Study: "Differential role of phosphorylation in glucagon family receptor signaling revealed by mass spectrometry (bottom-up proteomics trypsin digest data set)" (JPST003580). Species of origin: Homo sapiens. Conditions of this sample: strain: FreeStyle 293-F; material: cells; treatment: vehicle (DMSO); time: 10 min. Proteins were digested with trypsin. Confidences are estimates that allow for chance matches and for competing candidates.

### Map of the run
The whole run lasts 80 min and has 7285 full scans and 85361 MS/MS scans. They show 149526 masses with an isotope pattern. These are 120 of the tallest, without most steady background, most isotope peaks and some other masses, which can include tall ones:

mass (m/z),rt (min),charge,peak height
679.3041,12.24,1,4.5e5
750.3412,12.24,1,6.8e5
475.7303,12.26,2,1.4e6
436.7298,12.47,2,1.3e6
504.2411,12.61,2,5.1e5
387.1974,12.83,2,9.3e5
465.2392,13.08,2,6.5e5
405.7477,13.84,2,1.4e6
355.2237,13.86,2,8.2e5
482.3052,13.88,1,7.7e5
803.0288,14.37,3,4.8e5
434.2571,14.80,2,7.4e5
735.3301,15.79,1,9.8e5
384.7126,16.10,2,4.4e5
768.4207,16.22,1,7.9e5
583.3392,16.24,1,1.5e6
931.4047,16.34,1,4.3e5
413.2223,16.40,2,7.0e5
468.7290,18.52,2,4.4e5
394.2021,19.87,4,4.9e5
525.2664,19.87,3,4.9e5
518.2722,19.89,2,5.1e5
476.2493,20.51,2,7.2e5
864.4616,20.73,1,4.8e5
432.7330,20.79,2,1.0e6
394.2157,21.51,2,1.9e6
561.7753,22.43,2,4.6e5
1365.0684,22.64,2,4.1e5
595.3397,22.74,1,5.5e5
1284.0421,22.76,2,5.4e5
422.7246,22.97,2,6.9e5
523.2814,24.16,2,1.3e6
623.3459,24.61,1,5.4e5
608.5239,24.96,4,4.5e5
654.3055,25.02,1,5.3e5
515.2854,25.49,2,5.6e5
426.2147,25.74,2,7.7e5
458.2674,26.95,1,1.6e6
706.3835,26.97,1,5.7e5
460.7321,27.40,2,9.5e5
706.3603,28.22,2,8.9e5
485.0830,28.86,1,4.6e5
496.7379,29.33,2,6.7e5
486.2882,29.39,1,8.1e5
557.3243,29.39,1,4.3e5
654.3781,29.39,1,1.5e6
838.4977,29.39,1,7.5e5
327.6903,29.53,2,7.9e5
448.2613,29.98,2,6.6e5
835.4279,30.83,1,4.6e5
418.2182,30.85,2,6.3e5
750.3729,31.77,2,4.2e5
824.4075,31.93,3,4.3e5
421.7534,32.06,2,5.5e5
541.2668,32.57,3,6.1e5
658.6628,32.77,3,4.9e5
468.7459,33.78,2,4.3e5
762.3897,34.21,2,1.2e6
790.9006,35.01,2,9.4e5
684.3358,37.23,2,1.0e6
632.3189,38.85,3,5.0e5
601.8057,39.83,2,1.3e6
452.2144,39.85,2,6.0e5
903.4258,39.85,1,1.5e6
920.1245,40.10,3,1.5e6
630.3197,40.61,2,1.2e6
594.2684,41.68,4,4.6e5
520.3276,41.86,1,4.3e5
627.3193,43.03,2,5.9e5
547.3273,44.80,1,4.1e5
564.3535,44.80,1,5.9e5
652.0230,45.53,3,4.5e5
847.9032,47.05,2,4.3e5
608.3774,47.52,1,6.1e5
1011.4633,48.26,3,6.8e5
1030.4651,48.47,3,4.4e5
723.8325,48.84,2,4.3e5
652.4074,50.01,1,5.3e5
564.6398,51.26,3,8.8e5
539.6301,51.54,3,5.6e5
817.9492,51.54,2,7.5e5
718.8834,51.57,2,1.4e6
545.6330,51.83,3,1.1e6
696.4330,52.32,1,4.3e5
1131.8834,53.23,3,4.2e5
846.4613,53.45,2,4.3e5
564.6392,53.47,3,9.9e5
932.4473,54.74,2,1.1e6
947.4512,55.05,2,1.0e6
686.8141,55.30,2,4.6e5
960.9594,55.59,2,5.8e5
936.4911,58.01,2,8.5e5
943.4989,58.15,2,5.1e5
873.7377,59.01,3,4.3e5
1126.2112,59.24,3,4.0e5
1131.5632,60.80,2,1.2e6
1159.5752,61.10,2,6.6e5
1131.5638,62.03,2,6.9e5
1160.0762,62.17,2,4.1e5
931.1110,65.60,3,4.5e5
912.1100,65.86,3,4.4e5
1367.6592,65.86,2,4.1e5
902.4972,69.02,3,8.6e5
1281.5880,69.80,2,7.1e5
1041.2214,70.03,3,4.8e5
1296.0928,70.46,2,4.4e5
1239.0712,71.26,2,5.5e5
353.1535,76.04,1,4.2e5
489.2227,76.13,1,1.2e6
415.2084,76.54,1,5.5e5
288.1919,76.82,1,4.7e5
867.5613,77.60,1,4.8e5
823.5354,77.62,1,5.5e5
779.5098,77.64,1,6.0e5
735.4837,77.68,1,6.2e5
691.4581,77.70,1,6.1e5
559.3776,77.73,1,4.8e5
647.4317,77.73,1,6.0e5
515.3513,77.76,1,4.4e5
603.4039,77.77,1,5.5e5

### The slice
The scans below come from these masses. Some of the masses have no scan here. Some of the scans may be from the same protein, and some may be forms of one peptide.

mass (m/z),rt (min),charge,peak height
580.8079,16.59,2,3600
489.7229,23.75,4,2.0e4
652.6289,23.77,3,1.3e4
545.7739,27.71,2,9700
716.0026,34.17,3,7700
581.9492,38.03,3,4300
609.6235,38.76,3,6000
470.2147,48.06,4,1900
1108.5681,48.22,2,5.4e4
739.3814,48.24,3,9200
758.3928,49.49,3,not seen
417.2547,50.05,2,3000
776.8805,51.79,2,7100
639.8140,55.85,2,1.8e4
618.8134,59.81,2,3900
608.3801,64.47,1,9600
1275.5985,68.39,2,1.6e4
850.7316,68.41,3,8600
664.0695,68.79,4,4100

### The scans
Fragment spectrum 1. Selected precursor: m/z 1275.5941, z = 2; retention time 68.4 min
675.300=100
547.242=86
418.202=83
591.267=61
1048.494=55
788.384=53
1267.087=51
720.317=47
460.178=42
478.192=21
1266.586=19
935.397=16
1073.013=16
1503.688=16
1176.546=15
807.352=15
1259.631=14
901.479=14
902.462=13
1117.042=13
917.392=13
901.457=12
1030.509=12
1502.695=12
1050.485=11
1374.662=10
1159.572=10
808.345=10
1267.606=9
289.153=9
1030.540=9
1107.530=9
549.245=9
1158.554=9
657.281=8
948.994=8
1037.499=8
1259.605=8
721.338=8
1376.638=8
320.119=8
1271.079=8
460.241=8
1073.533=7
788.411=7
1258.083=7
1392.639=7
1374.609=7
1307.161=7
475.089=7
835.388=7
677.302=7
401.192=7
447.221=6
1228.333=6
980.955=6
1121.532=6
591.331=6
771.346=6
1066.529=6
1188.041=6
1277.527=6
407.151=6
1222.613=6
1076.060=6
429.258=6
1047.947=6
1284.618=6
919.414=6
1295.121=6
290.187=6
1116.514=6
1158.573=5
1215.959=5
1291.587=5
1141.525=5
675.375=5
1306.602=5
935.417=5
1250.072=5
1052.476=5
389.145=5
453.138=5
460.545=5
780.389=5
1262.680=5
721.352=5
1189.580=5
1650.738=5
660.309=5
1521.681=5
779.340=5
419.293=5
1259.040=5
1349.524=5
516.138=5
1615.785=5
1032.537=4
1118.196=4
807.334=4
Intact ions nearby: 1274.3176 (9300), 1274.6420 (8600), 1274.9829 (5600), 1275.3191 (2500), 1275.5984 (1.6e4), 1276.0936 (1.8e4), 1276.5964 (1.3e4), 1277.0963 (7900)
Interpreted peaks:
mz,ion
320.119,b2
389.145,b3-18
407.151,b3
418.202,y3
460.178,b4-18
478.192,b4
547.242,y4
591.267,b5
675.300,y5
720.317,b6
788.384,y6
807.352,b7
901.479,y7
917.392,b8-18
935.417,b8
1030.509,y8
1048.494,b9
1107.530,y19-17^2
1158.554,b10-18
1158.573,y9
1176.546,b10
1189.580,y20^2
1259.631,y10
1266.586,prec-18^2
1267.087,prec-17^2
1291.587,b11
1374.609,b12-18
1374.662,y11
1392.639,b12
1502.695,y12
1503.688,b13-17
1615.785,y13
Peptide matches:
#1 [Carbamidomethyl]-DFSALESQLQDTQELLQEENR: probable
Source protein: Myosin-9 (MYH9, P35579)

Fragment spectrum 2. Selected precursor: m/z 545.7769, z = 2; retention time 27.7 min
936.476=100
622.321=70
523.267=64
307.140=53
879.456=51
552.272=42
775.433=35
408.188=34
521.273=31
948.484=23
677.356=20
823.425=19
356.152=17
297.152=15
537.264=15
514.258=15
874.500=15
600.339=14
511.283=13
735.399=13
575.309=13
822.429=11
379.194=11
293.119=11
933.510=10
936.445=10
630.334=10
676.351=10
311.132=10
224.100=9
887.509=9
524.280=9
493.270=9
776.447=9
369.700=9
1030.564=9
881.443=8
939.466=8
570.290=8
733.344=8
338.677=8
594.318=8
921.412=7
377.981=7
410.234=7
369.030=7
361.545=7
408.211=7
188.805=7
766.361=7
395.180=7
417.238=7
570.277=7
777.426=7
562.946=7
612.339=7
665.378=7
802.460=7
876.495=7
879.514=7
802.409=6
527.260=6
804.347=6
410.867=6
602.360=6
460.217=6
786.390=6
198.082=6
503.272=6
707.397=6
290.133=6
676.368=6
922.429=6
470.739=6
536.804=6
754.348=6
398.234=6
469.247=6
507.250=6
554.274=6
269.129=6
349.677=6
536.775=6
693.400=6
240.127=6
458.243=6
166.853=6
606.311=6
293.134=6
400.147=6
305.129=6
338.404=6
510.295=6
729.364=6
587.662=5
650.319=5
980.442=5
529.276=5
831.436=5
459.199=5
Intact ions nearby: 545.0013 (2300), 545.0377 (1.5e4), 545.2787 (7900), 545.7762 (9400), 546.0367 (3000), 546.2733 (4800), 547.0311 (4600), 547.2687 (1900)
Interpreted peaks:
mz,ion
224.100,b3-18
307.140,y2
408.188,y3
503.272,y4-18
521.273,y4
536.775,prec-18^2
537.264,prec-17^2
552.272,b6-18
570.290,b6
650.319,y5
831.436,y7-18
936.476,y8
Peptide matches:
#1 GPSKAEITC[Carbamidomethyl]K: confident
Source protein: Filamin-C (FLNC, Q14315)

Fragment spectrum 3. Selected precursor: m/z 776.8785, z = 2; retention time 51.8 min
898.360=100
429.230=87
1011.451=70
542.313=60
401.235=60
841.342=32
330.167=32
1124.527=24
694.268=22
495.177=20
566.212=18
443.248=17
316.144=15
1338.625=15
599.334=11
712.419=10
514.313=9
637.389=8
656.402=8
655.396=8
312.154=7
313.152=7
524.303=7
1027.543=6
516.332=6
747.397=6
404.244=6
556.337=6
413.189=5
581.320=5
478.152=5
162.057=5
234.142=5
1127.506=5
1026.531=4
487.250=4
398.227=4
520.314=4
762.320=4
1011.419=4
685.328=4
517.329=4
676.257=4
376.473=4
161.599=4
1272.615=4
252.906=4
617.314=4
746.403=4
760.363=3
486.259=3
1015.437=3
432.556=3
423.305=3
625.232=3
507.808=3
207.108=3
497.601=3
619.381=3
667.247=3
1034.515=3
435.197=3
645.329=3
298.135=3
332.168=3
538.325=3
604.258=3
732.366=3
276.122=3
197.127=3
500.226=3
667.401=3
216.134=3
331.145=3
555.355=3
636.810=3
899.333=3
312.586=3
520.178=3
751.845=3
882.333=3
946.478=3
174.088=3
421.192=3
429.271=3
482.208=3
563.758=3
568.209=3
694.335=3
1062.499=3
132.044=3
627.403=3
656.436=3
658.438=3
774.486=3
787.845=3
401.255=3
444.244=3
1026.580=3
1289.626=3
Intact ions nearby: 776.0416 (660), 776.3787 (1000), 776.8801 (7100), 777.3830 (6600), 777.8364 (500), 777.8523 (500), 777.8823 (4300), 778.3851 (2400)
Interpreted peaks:
mz,ion
197.127,b2-18
312.154,b3-18
330.167,b3
401.235,a4
429.230,b4
478.152,y3-17
495.177,y3
524.303,b5-18
542.313,b5
566.212,y4
627.403,a6
637.389,b6-18
655.396,b6
694.268,y5
712.419,b7
841.342,y6
898.360,y7
1011.451,y8
1124.527,y9
1338.625,y11
Peptide matches:
#1 ITDVIIGFQAC[Carbamidomethyl]C[Carbamidomethyl]R: confident
Source protein: Myosin-9 (MYH9, P35579)

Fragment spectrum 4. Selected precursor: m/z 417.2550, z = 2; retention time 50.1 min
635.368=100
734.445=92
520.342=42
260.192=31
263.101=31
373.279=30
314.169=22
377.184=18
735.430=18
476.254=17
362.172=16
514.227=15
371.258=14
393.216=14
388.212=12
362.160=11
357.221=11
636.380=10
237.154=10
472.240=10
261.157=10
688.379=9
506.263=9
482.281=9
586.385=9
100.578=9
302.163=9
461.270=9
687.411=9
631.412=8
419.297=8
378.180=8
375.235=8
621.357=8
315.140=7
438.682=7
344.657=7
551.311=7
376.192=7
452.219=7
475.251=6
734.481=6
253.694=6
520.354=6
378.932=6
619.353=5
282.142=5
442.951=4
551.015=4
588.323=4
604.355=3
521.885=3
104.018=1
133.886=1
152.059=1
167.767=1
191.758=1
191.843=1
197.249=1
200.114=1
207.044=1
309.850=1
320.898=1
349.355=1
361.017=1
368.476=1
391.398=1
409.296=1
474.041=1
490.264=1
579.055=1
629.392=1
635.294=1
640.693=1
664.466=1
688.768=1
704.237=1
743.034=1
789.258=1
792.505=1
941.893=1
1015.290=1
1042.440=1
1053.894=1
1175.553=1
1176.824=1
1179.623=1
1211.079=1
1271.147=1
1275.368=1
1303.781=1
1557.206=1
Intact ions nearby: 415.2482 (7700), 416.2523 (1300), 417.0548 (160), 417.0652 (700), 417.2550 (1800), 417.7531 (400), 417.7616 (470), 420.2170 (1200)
Interpreted peaks:
mz,ion
260.192,y2
314.169,b3
373.279,y3
475.251,internal-VDFL
520.354,y4
635.368,y5
687.411,b6
734.445,y6
Peptide matches:
#1 VVDFLLK: confident
Source protein: Lysophosphatidylcholine acyltransferase 1 (LPCAT1, Q8NF37)

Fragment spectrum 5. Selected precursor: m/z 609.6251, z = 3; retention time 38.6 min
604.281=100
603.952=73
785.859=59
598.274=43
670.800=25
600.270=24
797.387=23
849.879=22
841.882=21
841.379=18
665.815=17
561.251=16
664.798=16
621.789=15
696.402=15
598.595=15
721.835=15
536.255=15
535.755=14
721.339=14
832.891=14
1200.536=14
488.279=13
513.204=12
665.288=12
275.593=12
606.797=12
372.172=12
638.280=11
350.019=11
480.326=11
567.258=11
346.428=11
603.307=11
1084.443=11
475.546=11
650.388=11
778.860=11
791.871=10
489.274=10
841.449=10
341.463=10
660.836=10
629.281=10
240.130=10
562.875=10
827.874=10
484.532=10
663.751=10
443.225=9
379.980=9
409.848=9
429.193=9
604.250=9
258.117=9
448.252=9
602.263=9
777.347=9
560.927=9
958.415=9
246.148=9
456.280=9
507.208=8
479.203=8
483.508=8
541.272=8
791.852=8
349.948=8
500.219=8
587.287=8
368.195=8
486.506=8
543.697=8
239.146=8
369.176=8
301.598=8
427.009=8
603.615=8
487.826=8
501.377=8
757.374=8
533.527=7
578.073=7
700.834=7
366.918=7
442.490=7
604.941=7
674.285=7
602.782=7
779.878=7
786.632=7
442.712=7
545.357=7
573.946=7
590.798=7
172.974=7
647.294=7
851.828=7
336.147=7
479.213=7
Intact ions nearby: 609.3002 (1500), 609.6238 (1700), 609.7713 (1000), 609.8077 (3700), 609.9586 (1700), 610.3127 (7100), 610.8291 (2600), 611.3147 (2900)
Interpreted peaks:
mz,ion
239.146,b2-18
240.130,b2-17
368.195,b3-18
369.176,b3-17
372.172,internal-ELE
479.213,y7^2
488.279,y4
535.755,y8^2
536.255,y8^2+i
600.270,y9^2
603.307,y5
603.615,prec-18^3
603.952,prec-17^3
604.281,b9-17^2
664.798,y10^2
721.339,y11^2
721.835,y11^2+i
757.374,b6
777.347,y12-17^2
785.859,y12^2
797.387,y6
841.379,y13-17^2
841.882,y13-17^2+i
849.879,y13^2
Peptide matches:
#1 KQELEEIC[Carbamidomethyl]H[Carbamidomethyl]DLEAR: likely
Source protein: Myosin-9 (MYH9, P35579), if the peptide is right

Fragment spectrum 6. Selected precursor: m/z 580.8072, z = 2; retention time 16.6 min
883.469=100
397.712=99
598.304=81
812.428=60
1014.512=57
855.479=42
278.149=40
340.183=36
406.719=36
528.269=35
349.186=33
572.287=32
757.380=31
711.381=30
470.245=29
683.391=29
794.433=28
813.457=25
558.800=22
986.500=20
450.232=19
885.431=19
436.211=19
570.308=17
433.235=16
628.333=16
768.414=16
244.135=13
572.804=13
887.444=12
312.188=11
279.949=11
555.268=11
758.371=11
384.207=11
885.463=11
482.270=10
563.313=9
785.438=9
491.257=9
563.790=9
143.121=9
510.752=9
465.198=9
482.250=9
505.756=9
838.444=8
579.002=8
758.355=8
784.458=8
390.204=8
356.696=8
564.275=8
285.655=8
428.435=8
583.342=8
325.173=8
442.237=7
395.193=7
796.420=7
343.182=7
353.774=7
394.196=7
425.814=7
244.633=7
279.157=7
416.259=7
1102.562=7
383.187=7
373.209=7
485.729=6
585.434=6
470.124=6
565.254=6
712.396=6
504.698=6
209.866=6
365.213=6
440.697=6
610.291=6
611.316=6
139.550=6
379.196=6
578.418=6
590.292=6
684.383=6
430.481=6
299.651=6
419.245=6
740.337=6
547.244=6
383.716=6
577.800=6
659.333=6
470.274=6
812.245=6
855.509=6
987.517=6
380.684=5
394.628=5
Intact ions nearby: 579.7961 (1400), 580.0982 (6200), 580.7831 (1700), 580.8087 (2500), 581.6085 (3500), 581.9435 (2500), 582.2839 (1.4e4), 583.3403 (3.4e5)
Interpreted peaks:
mz,ion
278.149,y2
299.651,b4^2
349.186,y3
397.712,b6-18^2
406.719,b6^2
433.235,b7-18^2
442.237,b7^2
450.232,y4
470.245,b3
563.313,y5
570.308,a4
572.287,prec-17^2
598.304,b4
683.391,a5
711.381,b5
794.433,b6-18
812.428,b6
883.469,b7
1014.512,b8
Peptide matches:
#1 [Carbamidomethyl]-RQQQLTAMK: unlikely
Source protein: Myosin-9 (MYH9, P35579) (or a close relative), if the peptide is right

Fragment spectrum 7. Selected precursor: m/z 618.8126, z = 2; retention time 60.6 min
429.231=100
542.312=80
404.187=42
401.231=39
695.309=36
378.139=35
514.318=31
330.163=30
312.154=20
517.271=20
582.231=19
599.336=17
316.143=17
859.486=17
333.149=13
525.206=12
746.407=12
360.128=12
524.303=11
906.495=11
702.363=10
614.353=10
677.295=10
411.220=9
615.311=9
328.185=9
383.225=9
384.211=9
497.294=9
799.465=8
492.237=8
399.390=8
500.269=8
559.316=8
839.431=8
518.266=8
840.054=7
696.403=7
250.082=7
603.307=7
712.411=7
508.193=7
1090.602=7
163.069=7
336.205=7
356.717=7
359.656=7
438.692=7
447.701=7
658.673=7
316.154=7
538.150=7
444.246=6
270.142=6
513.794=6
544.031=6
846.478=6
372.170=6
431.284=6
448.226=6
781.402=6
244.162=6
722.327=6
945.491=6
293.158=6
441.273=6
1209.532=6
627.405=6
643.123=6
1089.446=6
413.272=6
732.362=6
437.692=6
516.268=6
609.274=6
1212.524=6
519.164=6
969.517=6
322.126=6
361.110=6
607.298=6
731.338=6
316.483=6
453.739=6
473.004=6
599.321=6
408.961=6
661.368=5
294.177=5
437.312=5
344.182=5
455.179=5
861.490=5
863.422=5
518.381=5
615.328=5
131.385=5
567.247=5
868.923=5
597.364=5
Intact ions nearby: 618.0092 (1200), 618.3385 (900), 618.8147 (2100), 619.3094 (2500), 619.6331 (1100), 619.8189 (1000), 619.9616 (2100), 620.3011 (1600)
Relative to scan 3, this peptide measures about 316.13 Da lighter. The peaks in common include that scan's b3, b4, b5 and b7. Moved by the same mass: that scan's y4 to 250.082 (y2 here), y5 to 378.139 (y3 here), y6 to 525.206 (y4 here), y7 to 582.231 (y5 here), y8 to 695.309 (y6 here).
Interpreted peaks:
mz,ion
250.082,y2
312.154,b3-18
328.185,internal-DVI
330.163,b3
333.149,internal-GFQ
360.128,y3-18
361.110,y3-17
378.139,y3
401.231,a4
404.187,internal-GFQA
411.220,b4-18
429.231,b4
514.318,a5
524.303,b5-18
525.206,y4
542.312,b5
582.231,y5
695.309,y6
712.411,b7
859.486,b8
969.517,b9-18
Peptide matches:
#1 ITDVIIGFQAC[Carbamidomethyl]: confident
Source protein: Myosin-9 (MYH9, P35579)

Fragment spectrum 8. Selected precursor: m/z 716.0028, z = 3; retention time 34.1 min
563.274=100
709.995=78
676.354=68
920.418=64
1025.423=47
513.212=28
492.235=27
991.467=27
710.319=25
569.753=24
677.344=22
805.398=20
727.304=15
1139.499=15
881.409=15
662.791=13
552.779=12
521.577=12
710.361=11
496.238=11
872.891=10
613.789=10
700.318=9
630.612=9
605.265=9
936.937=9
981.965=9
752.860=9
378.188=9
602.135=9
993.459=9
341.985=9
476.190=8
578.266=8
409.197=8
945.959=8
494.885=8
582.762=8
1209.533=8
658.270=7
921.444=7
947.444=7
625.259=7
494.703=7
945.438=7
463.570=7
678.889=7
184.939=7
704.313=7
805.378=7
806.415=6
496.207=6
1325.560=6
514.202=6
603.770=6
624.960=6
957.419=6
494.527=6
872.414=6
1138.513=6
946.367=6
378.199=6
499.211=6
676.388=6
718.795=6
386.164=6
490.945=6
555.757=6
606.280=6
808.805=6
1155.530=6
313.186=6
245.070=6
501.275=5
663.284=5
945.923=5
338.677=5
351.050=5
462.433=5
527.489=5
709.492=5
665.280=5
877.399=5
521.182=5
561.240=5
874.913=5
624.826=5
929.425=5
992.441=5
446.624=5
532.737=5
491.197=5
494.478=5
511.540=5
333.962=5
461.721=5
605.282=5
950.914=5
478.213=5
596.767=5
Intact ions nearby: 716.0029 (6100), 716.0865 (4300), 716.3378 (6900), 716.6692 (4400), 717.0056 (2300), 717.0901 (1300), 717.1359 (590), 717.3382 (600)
Interpreted peaks:
mz,ion
338.677,y7^2
378.199,y4
386.164,internal-QQE
492.235,y5
496.207,b4-17
496.238,y10^2
513.212,b8-17^2
552.779,y11^2
563.274,y6
569.753,b9-17^2
578.266,b9^2
605.282,b10-17^2
613.789,b10^2
625.259,b5-17
662.791,b11-17^2
676.354,y7
709.995,prec-18^3
710.319,prec-17^3
727.304,b12-17^2
752.860,y14^2
805.398,y8
872.414,y16-18^2
872.891,y16-17^2
881.409,y16^2
920.418,y9
936.937,y17-17^2
945.438,y17^2
991.467,y10
1025.423,b8-17
1138.513,b9-17
1155.530,b9
1209.533,b10-17
Peptide matches:
#1 [Carbamidomethyl]-QAQQERDELADEIANSSGK: possible
Source protein: Myosin-9 (MYH9, P35579), if the peptide is right

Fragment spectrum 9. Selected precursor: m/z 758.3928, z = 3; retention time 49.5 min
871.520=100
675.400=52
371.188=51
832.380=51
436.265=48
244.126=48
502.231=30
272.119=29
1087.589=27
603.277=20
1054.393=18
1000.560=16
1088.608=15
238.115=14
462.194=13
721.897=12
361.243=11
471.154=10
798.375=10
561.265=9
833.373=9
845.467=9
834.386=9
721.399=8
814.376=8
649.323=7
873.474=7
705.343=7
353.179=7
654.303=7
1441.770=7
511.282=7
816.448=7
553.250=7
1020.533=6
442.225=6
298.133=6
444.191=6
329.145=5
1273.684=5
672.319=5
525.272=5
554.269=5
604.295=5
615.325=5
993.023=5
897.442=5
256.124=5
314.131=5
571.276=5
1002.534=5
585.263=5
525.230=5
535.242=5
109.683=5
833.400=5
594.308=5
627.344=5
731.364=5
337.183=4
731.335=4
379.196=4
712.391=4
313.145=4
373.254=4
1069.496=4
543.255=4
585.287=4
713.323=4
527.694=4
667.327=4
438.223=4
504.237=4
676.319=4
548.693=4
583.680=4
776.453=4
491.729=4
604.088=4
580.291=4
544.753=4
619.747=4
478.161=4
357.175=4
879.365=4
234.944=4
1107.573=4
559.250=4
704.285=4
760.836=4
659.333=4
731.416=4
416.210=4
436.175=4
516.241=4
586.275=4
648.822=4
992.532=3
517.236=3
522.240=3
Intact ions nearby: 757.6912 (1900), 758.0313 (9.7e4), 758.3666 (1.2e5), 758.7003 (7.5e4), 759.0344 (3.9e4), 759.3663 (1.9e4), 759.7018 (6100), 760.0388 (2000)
Interpreted peaks:
mz,ion
244.126,a2
272.119,b2
314.131,internal-SEP
353.179,b3-18
357.175,internal-TPAS
361.243,y3
371.188,b3
436.265,y9^2
442.225,internal-PASVS
502.231,b4
511.282,internal-PVGGTV
585.263,b5-18
603.277,b5
675.400,y7
712.391,y15-18^2
713.323,b6-18
721.399,y15^2
721.897,y15^2+i
731.335,b6
814.376,b7-18
832.380,b7
871.520,y9
992.532,y20-18^2
993.023,y20-17^2
1000.560,y10
1069.496,b10-18
1087.589,y11
1273.684,y13
1441.770,y15
Peptide matches:
#1 [Carbamidomethyl]-DVVMTQTPASVSEPVGGTVTIK: likely

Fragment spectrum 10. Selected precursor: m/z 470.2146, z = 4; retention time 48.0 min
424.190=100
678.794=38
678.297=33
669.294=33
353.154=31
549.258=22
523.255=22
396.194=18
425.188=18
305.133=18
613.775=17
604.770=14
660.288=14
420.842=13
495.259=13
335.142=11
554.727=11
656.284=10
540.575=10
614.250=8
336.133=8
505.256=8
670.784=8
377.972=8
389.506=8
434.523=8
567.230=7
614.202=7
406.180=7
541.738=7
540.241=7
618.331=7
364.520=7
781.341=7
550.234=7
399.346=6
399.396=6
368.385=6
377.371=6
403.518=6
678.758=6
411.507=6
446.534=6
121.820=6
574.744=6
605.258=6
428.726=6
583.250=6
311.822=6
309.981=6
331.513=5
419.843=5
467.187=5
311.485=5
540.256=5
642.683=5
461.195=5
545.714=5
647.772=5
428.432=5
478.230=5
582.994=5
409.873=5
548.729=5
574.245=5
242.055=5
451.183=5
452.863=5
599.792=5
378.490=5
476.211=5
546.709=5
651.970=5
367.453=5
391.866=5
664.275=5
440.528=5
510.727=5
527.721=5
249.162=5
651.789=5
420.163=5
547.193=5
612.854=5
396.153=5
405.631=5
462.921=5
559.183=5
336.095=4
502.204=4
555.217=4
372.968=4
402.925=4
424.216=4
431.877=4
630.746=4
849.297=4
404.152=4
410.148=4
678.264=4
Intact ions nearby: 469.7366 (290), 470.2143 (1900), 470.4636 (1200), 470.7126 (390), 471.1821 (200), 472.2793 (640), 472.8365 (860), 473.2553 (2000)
Interpreted peaks:
mz,ion
335.142,b3-18
336.133,b3-17
353.154,b3
396.194,a4
406.180,b4-18
424.190,b4
505.256,b5-18
523.255,b5
540.256,y9-18^2
549.258,y9^2
604.770,y10-18^2
605.258,y10-17^2
613.775,y10^2
656.284,y5
669.294,y11-18^2
678.297,y11^2
678.794,y11^2+i
781.341,b7
Peptide matches:
#1 HSQAVEELAEQLEQTK plus a calcium ion in place of two protons (+37.947 Da), site not determined: unlikely
Source protein: Myosin-9 (MYH9, P35579), if the peptide is right

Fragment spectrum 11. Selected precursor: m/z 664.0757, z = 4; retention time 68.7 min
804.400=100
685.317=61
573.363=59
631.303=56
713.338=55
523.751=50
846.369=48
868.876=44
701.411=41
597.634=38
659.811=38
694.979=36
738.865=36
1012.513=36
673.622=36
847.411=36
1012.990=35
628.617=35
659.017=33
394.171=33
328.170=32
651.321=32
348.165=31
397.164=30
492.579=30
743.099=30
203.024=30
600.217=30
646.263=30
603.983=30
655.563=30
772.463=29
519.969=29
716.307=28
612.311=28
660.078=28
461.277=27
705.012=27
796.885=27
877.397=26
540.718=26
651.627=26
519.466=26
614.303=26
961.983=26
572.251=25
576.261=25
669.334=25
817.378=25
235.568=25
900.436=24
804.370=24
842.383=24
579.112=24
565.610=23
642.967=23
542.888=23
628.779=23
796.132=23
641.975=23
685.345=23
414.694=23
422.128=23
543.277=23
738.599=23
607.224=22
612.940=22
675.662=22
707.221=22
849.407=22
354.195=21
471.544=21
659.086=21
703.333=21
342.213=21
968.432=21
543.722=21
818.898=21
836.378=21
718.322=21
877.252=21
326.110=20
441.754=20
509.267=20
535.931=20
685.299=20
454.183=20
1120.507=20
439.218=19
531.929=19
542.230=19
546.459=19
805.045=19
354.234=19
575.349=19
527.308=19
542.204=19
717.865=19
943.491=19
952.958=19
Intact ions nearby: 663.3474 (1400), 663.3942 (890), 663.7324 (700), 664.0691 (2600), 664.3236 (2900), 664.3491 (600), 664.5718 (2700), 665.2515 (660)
Interpreted peaks:
mz,ion
342.213,y6-18^2
354.195,b3-17
414.694,b8-18^2
441.754,y8-18^2
523.751,b10^2
543.277,b5
573.363,y5
659.811,prec-17^4
701.411,y6
713.338,b7-18
772.463,y7
804.400,y14^2
846.369,b8
868.876,b16-17^2
877.397,b16^2
952.958,y17-18^2
961.983,y17^2
968.432,b18-17^2
1012.513,y18^2
Peptide matches:
#1 KLEGDSTDLSDQIAELQAQIAELK with a potassium ion in place of a proton (+37.956 Da) (unlocalised): possible
Source protein: Myosin-9 (MYH9, P35579), if the peptide is right

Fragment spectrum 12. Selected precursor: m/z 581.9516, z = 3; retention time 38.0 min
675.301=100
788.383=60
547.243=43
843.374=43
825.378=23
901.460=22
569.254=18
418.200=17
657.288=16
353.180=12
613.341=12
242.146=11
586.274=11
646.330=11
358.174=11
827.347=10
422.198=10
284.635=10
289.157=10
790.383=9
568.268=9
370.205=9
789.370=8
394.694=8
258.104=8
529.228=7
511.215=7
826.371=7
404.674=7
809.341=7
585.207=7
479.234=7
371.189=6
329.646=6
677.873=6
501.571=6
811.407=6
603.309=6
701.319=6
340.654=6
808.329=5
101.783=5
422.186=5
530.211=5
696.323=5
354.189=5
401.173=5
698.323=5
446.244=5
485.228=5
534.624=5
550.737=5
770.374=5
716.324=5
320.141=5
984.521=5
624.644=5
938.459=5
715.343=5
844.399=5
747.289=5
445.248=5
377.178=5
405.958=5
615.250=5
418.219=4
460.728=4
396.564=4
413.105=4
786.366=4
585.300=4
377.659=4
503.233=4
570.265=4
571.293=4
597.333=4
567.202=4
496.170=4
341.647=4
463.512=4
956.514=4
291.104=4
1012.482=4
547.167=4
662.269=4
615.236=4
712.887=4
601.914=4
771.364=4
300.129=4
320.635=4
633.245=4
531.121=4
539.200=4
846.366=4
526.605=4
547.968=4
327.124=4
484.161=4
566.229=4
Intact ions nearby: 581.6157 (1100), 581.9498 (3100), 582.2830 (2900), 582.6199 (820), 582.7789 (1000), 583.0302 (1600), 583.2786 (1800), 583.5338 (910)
Against scan 1, the neutral mass is about 806.34 Da lighter. Shared peaks include that scan's y3, y4, y5, y6 and y7. Shifted by that mass: scan 1's b9 to 242.146 (b2 here), b10 to 370.205 (b3 here).
Interpreted peaks:
mz,ion
242.146,b2
258.104,internal-QE
289.157,y2
329.646,y5-17^2
353.180,b3-17
370.205,b3
371.189,internal-QEL
394.694,y6^2
401.173,y3-17
418.200,y3
485.228,b4
501.571,y12^3
529.228,y4-18
530.211,y4-17
547.243,y4
568.268,b5-18
569.254,b5-17
586.274,b5
657.288,y5-18
675.301,y5
696.323,b6-18
770.374,y6-18
771.364,y6-17
788.383,y6
825.378,b7-18
843.374,b7
901.460,y7
938.459,b8-18
1012.482,y8-18
Peptide matches:
#1 QLQDTQELLQEENR: confident
Source protein: Myosin-9 (MYH9, P35579)

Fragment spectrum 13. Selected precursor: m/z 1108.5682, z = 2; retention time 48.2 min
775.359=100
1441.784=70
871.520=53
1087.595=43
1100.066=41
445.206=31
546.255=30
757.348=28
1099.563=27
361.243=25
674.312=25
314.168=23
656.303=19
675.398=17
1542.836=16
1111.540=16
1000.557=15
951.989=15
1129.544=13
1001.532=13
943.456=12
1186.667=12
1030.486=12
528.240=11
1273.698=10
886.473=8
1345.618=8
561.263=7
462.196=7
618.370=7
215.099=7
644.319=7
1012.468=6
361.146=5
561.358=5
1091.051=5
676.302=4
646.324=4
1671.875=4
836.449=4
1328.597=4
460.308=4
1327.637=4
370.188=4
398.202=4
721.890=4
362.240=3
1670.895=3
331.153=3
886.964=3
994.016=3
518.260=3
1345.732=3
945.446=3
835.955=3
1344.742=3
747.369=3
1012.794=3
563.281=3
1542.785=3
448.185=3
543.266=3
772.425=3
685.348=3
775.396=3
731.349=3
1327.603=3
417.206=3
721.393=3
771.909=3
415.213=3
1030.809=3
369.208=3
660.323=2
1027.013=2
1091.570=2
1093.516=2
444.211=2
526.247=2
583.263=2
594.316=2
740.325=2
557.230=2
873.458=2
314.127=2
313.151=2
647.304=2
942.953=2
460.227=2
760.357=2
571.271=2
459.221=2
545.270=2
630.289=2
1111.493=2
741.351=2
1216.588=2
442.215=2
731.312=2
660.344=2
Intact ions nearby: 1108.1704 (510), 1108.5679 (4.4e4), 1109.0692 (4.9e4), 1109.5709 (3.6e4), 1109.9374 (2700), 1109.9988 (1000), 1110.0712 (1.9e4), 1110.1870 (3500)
Interpreted peaks:
mz,ion
215.099,b2
314.168,b3
361.243,y3
398.202,internal-QTPA
445.206,b4
460.308,y4
462.196,internal-MTQT
518.260,a5
528.240,b5-18
546.255,b5
561.358,y5
571.271,internal-PASVSE
618.370,y6
656.303,b6-18
674.312,b6
675.398,y7
721.393,y15^2
721.890,y15^2+i
747.369,a7
757.348,b7-18
771.909,y16^2
775.359,b7
835.955,y17^2
871.520,y9
886.473,y18^2
943.456,b9
951.989,y19^2
1000.557,y10
1001.532,y20^2
1012.468,b10-18
1030.486,b10
1087.595,y11
1099.563,prec-18^2
1100.066,prec-17^2
1111.540,b11-18
1129.544,b11
1186.667,y12
1216.588,b12
1273.698,y13
1327.603,b13-18
1328.597,b13-17
1344.742,y14
1345.618,b13
1441.784,y15
1542.836,y16
1670.895,y17
Peptide matches:
#1 DVVMTQTPASVSEPVGGTVTIK: confident

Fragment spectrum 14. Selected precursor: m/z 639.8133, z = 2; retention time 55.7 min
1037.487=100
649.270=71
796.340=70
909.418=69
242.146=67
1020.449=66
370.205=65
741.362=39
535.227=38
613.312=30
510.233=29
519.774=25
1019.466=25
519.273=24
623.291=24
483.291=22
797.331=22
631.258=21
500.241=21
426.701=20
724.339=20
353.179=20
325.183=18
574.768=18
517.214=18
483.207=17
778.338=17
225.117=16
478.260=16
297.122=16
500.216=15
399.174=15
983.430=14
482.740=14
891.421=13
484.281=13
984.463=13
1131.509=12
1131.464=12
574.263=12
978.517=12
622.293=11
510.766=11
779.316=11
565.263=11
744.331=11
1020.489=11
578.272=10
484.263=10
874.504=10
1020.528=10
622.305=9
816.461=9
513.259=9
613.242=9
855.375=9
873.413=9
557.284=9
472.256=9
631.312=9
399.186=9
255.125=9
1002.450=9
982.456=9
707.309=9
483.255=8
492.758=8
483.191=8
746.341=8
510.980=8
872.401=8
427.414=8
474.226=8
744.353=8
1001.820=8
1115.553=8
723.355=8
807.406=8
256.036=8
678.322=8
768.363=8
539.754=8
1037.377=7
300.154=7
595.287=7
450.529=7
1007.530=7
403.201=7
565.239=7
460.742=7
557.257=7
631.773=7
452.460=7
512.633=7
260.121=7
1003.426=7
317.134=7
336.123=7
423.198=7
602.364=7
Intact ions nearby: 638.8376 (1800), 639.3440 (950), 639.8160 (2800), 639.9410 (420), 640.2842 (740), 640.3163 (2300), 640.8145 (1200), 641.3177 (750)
Interpreted peaks:
mz,ion
225.117,b2-17
242.146,b2
297.122,y2
353.179,b3-17
370.205,b3
399.174,internal-FNH
482.740,b8-18^2
483.291,b4
500.216,internal-FNHT
510.233,y8-18^2
517.214,y4-18
535.227,y4
557.284,b9^2
574.263,y9-18^2
574.768,y9-17^2
631.258,y5-18
631.312,prec-17^2
649.270,y5
778.338,y6-18
779.316,y6-17
796.340,y6
891.421,y7-18
909.418,y7
1019.466,y8-18
1020.449,y8-17
1037.487,y8
Peptide matches:
#1 LQQLFNHTMF: confident
Source protein: Myosin-9 (MYH9, P35579) (or a close relative)

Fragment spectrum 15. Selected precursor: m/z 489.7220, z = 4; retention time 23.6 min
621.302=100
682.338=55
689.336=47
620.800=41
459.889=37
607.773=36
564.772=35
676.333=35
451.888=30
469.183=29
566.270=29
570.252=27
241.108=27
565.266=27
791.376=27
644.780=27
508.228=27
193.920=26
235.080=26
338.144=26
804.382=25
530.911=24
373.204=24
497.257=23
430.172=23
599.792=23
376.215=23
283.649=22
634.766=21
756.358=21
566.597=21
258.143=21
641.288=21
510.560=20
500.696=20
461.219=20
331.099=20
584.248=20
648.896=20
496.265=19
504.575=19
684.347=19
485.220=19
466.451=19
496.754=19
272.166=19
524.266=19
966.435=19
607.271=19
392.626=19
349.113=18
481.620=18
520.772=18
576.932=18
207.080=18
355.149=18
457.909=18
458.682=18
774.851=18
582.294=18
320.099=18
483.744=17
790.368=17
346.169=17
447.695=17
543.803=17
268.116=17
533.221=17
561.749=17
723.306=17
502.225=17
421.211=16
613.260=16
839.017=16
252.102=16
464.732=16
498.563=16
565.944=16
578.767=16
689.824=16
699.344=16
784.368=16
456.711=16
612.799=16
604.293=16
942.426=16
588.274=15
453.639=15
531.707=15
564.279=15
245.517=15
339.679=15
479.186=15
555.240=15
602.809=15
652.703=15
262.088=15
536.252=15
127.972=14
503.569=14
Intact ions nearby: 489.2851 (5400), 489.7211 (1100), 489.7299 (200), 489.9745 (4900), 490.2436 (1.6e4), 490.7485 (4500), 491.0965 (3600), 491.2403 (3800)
Interpreted peaks:
mz,ion
258.143,y2-17
331.099,b3-18
349.113,b3
376.215,y3
430.172,b4-18
458.682,b8^2
459.889,y11^3
485.220,prec-18^4
503.569,y12^3
620.800,y10^2
676.333,y5
689.336,y11^2
790.368,y6
804.382,y13^2
Peptide matches:
#1 TC[Carbamidomethyl]SVMHEALHNHYTQK: confident

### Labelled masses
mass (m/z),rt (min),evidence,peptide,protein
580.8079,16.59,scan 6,[Carbamidomethyl]-RQQQLTAMK (only a guess),"MYH9 (or a close relative), if the peptide is right"
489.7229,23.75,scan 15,TC[Carbamidomethyl]SVMHEALHNHYTQK,-
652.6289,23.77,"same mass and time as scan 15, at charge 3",TC[Carbamidomethyl]SVMHEALHNHYTQK,-
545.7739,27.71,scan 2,GPSKAEITC[Carbamidomethyl]K,FLNC
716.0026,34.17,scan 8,[Carbamidomethyl]-QAQQERDELADEIANSSGK (only a guess),"MYH9, if the peptide is right"
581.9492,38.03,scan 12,QLQDTQELLQEENR,MYH9
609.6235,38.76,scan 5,KQELEEIC[Carbamidomethyl]H[Carbamidomethyl]DLEAR (uncertain),"MYH9, if the peptide is right"
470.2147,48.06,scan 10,HSQAVEELAEQLEQTK with a calcium ion in place of two protons (+37.947 Da) (unlocalised) (only a guess),"MYH9, if the peptide is right"
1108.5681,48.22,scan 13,DVVMTQTPASVSEPVGGTVTIK,-
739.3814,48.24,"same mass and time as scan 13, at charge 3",DVVMTQTPASVSEPVGGTVTIK,-
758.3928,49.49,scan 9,[Carbamidomethyl]-DVVMTQTPASVSEPVGGTVTIK (uncertain),-
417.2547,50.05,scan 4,VVDFLLK,LPCAT1
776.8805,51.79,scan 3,ITDVIIGFQAC[Carbamidomethyl]C[Carbamidomethyl]R,MYH9
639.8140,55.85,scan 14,LQQLFNHTMF,MYH9 (or a close relative)
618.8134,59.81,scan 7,ITDVIIGFQAC[Carbamidomethyl],MYH9
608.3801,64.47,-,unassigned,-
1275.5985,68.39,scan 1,[Carbamidomethyl]-DFSALESQLQDTQELLQEENR,MYH9
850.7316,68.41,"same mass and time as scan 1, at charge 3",[Carbamidomethyl]-DFSALESQLQDTQELLQEENR,MYH9
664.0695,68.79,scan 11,KLEGDSTDLSDQIAELQAQIAELK + a potassium ion in place of a proton (+37.956 Da) (site open) (only a guess),"MYH9, if the peptide is right"

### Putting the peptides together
- Scans 1, 3, 7, 12 and 14: 5 peptides of Myosin-9 (MYH9, P35579). These scans cover residues 476-485, 779-791 and 1302-1322 of its 1960 residues. 1 of the peptides could also come from a close relative. Scans 5, 6, 8, 10 and 11 may belong here too.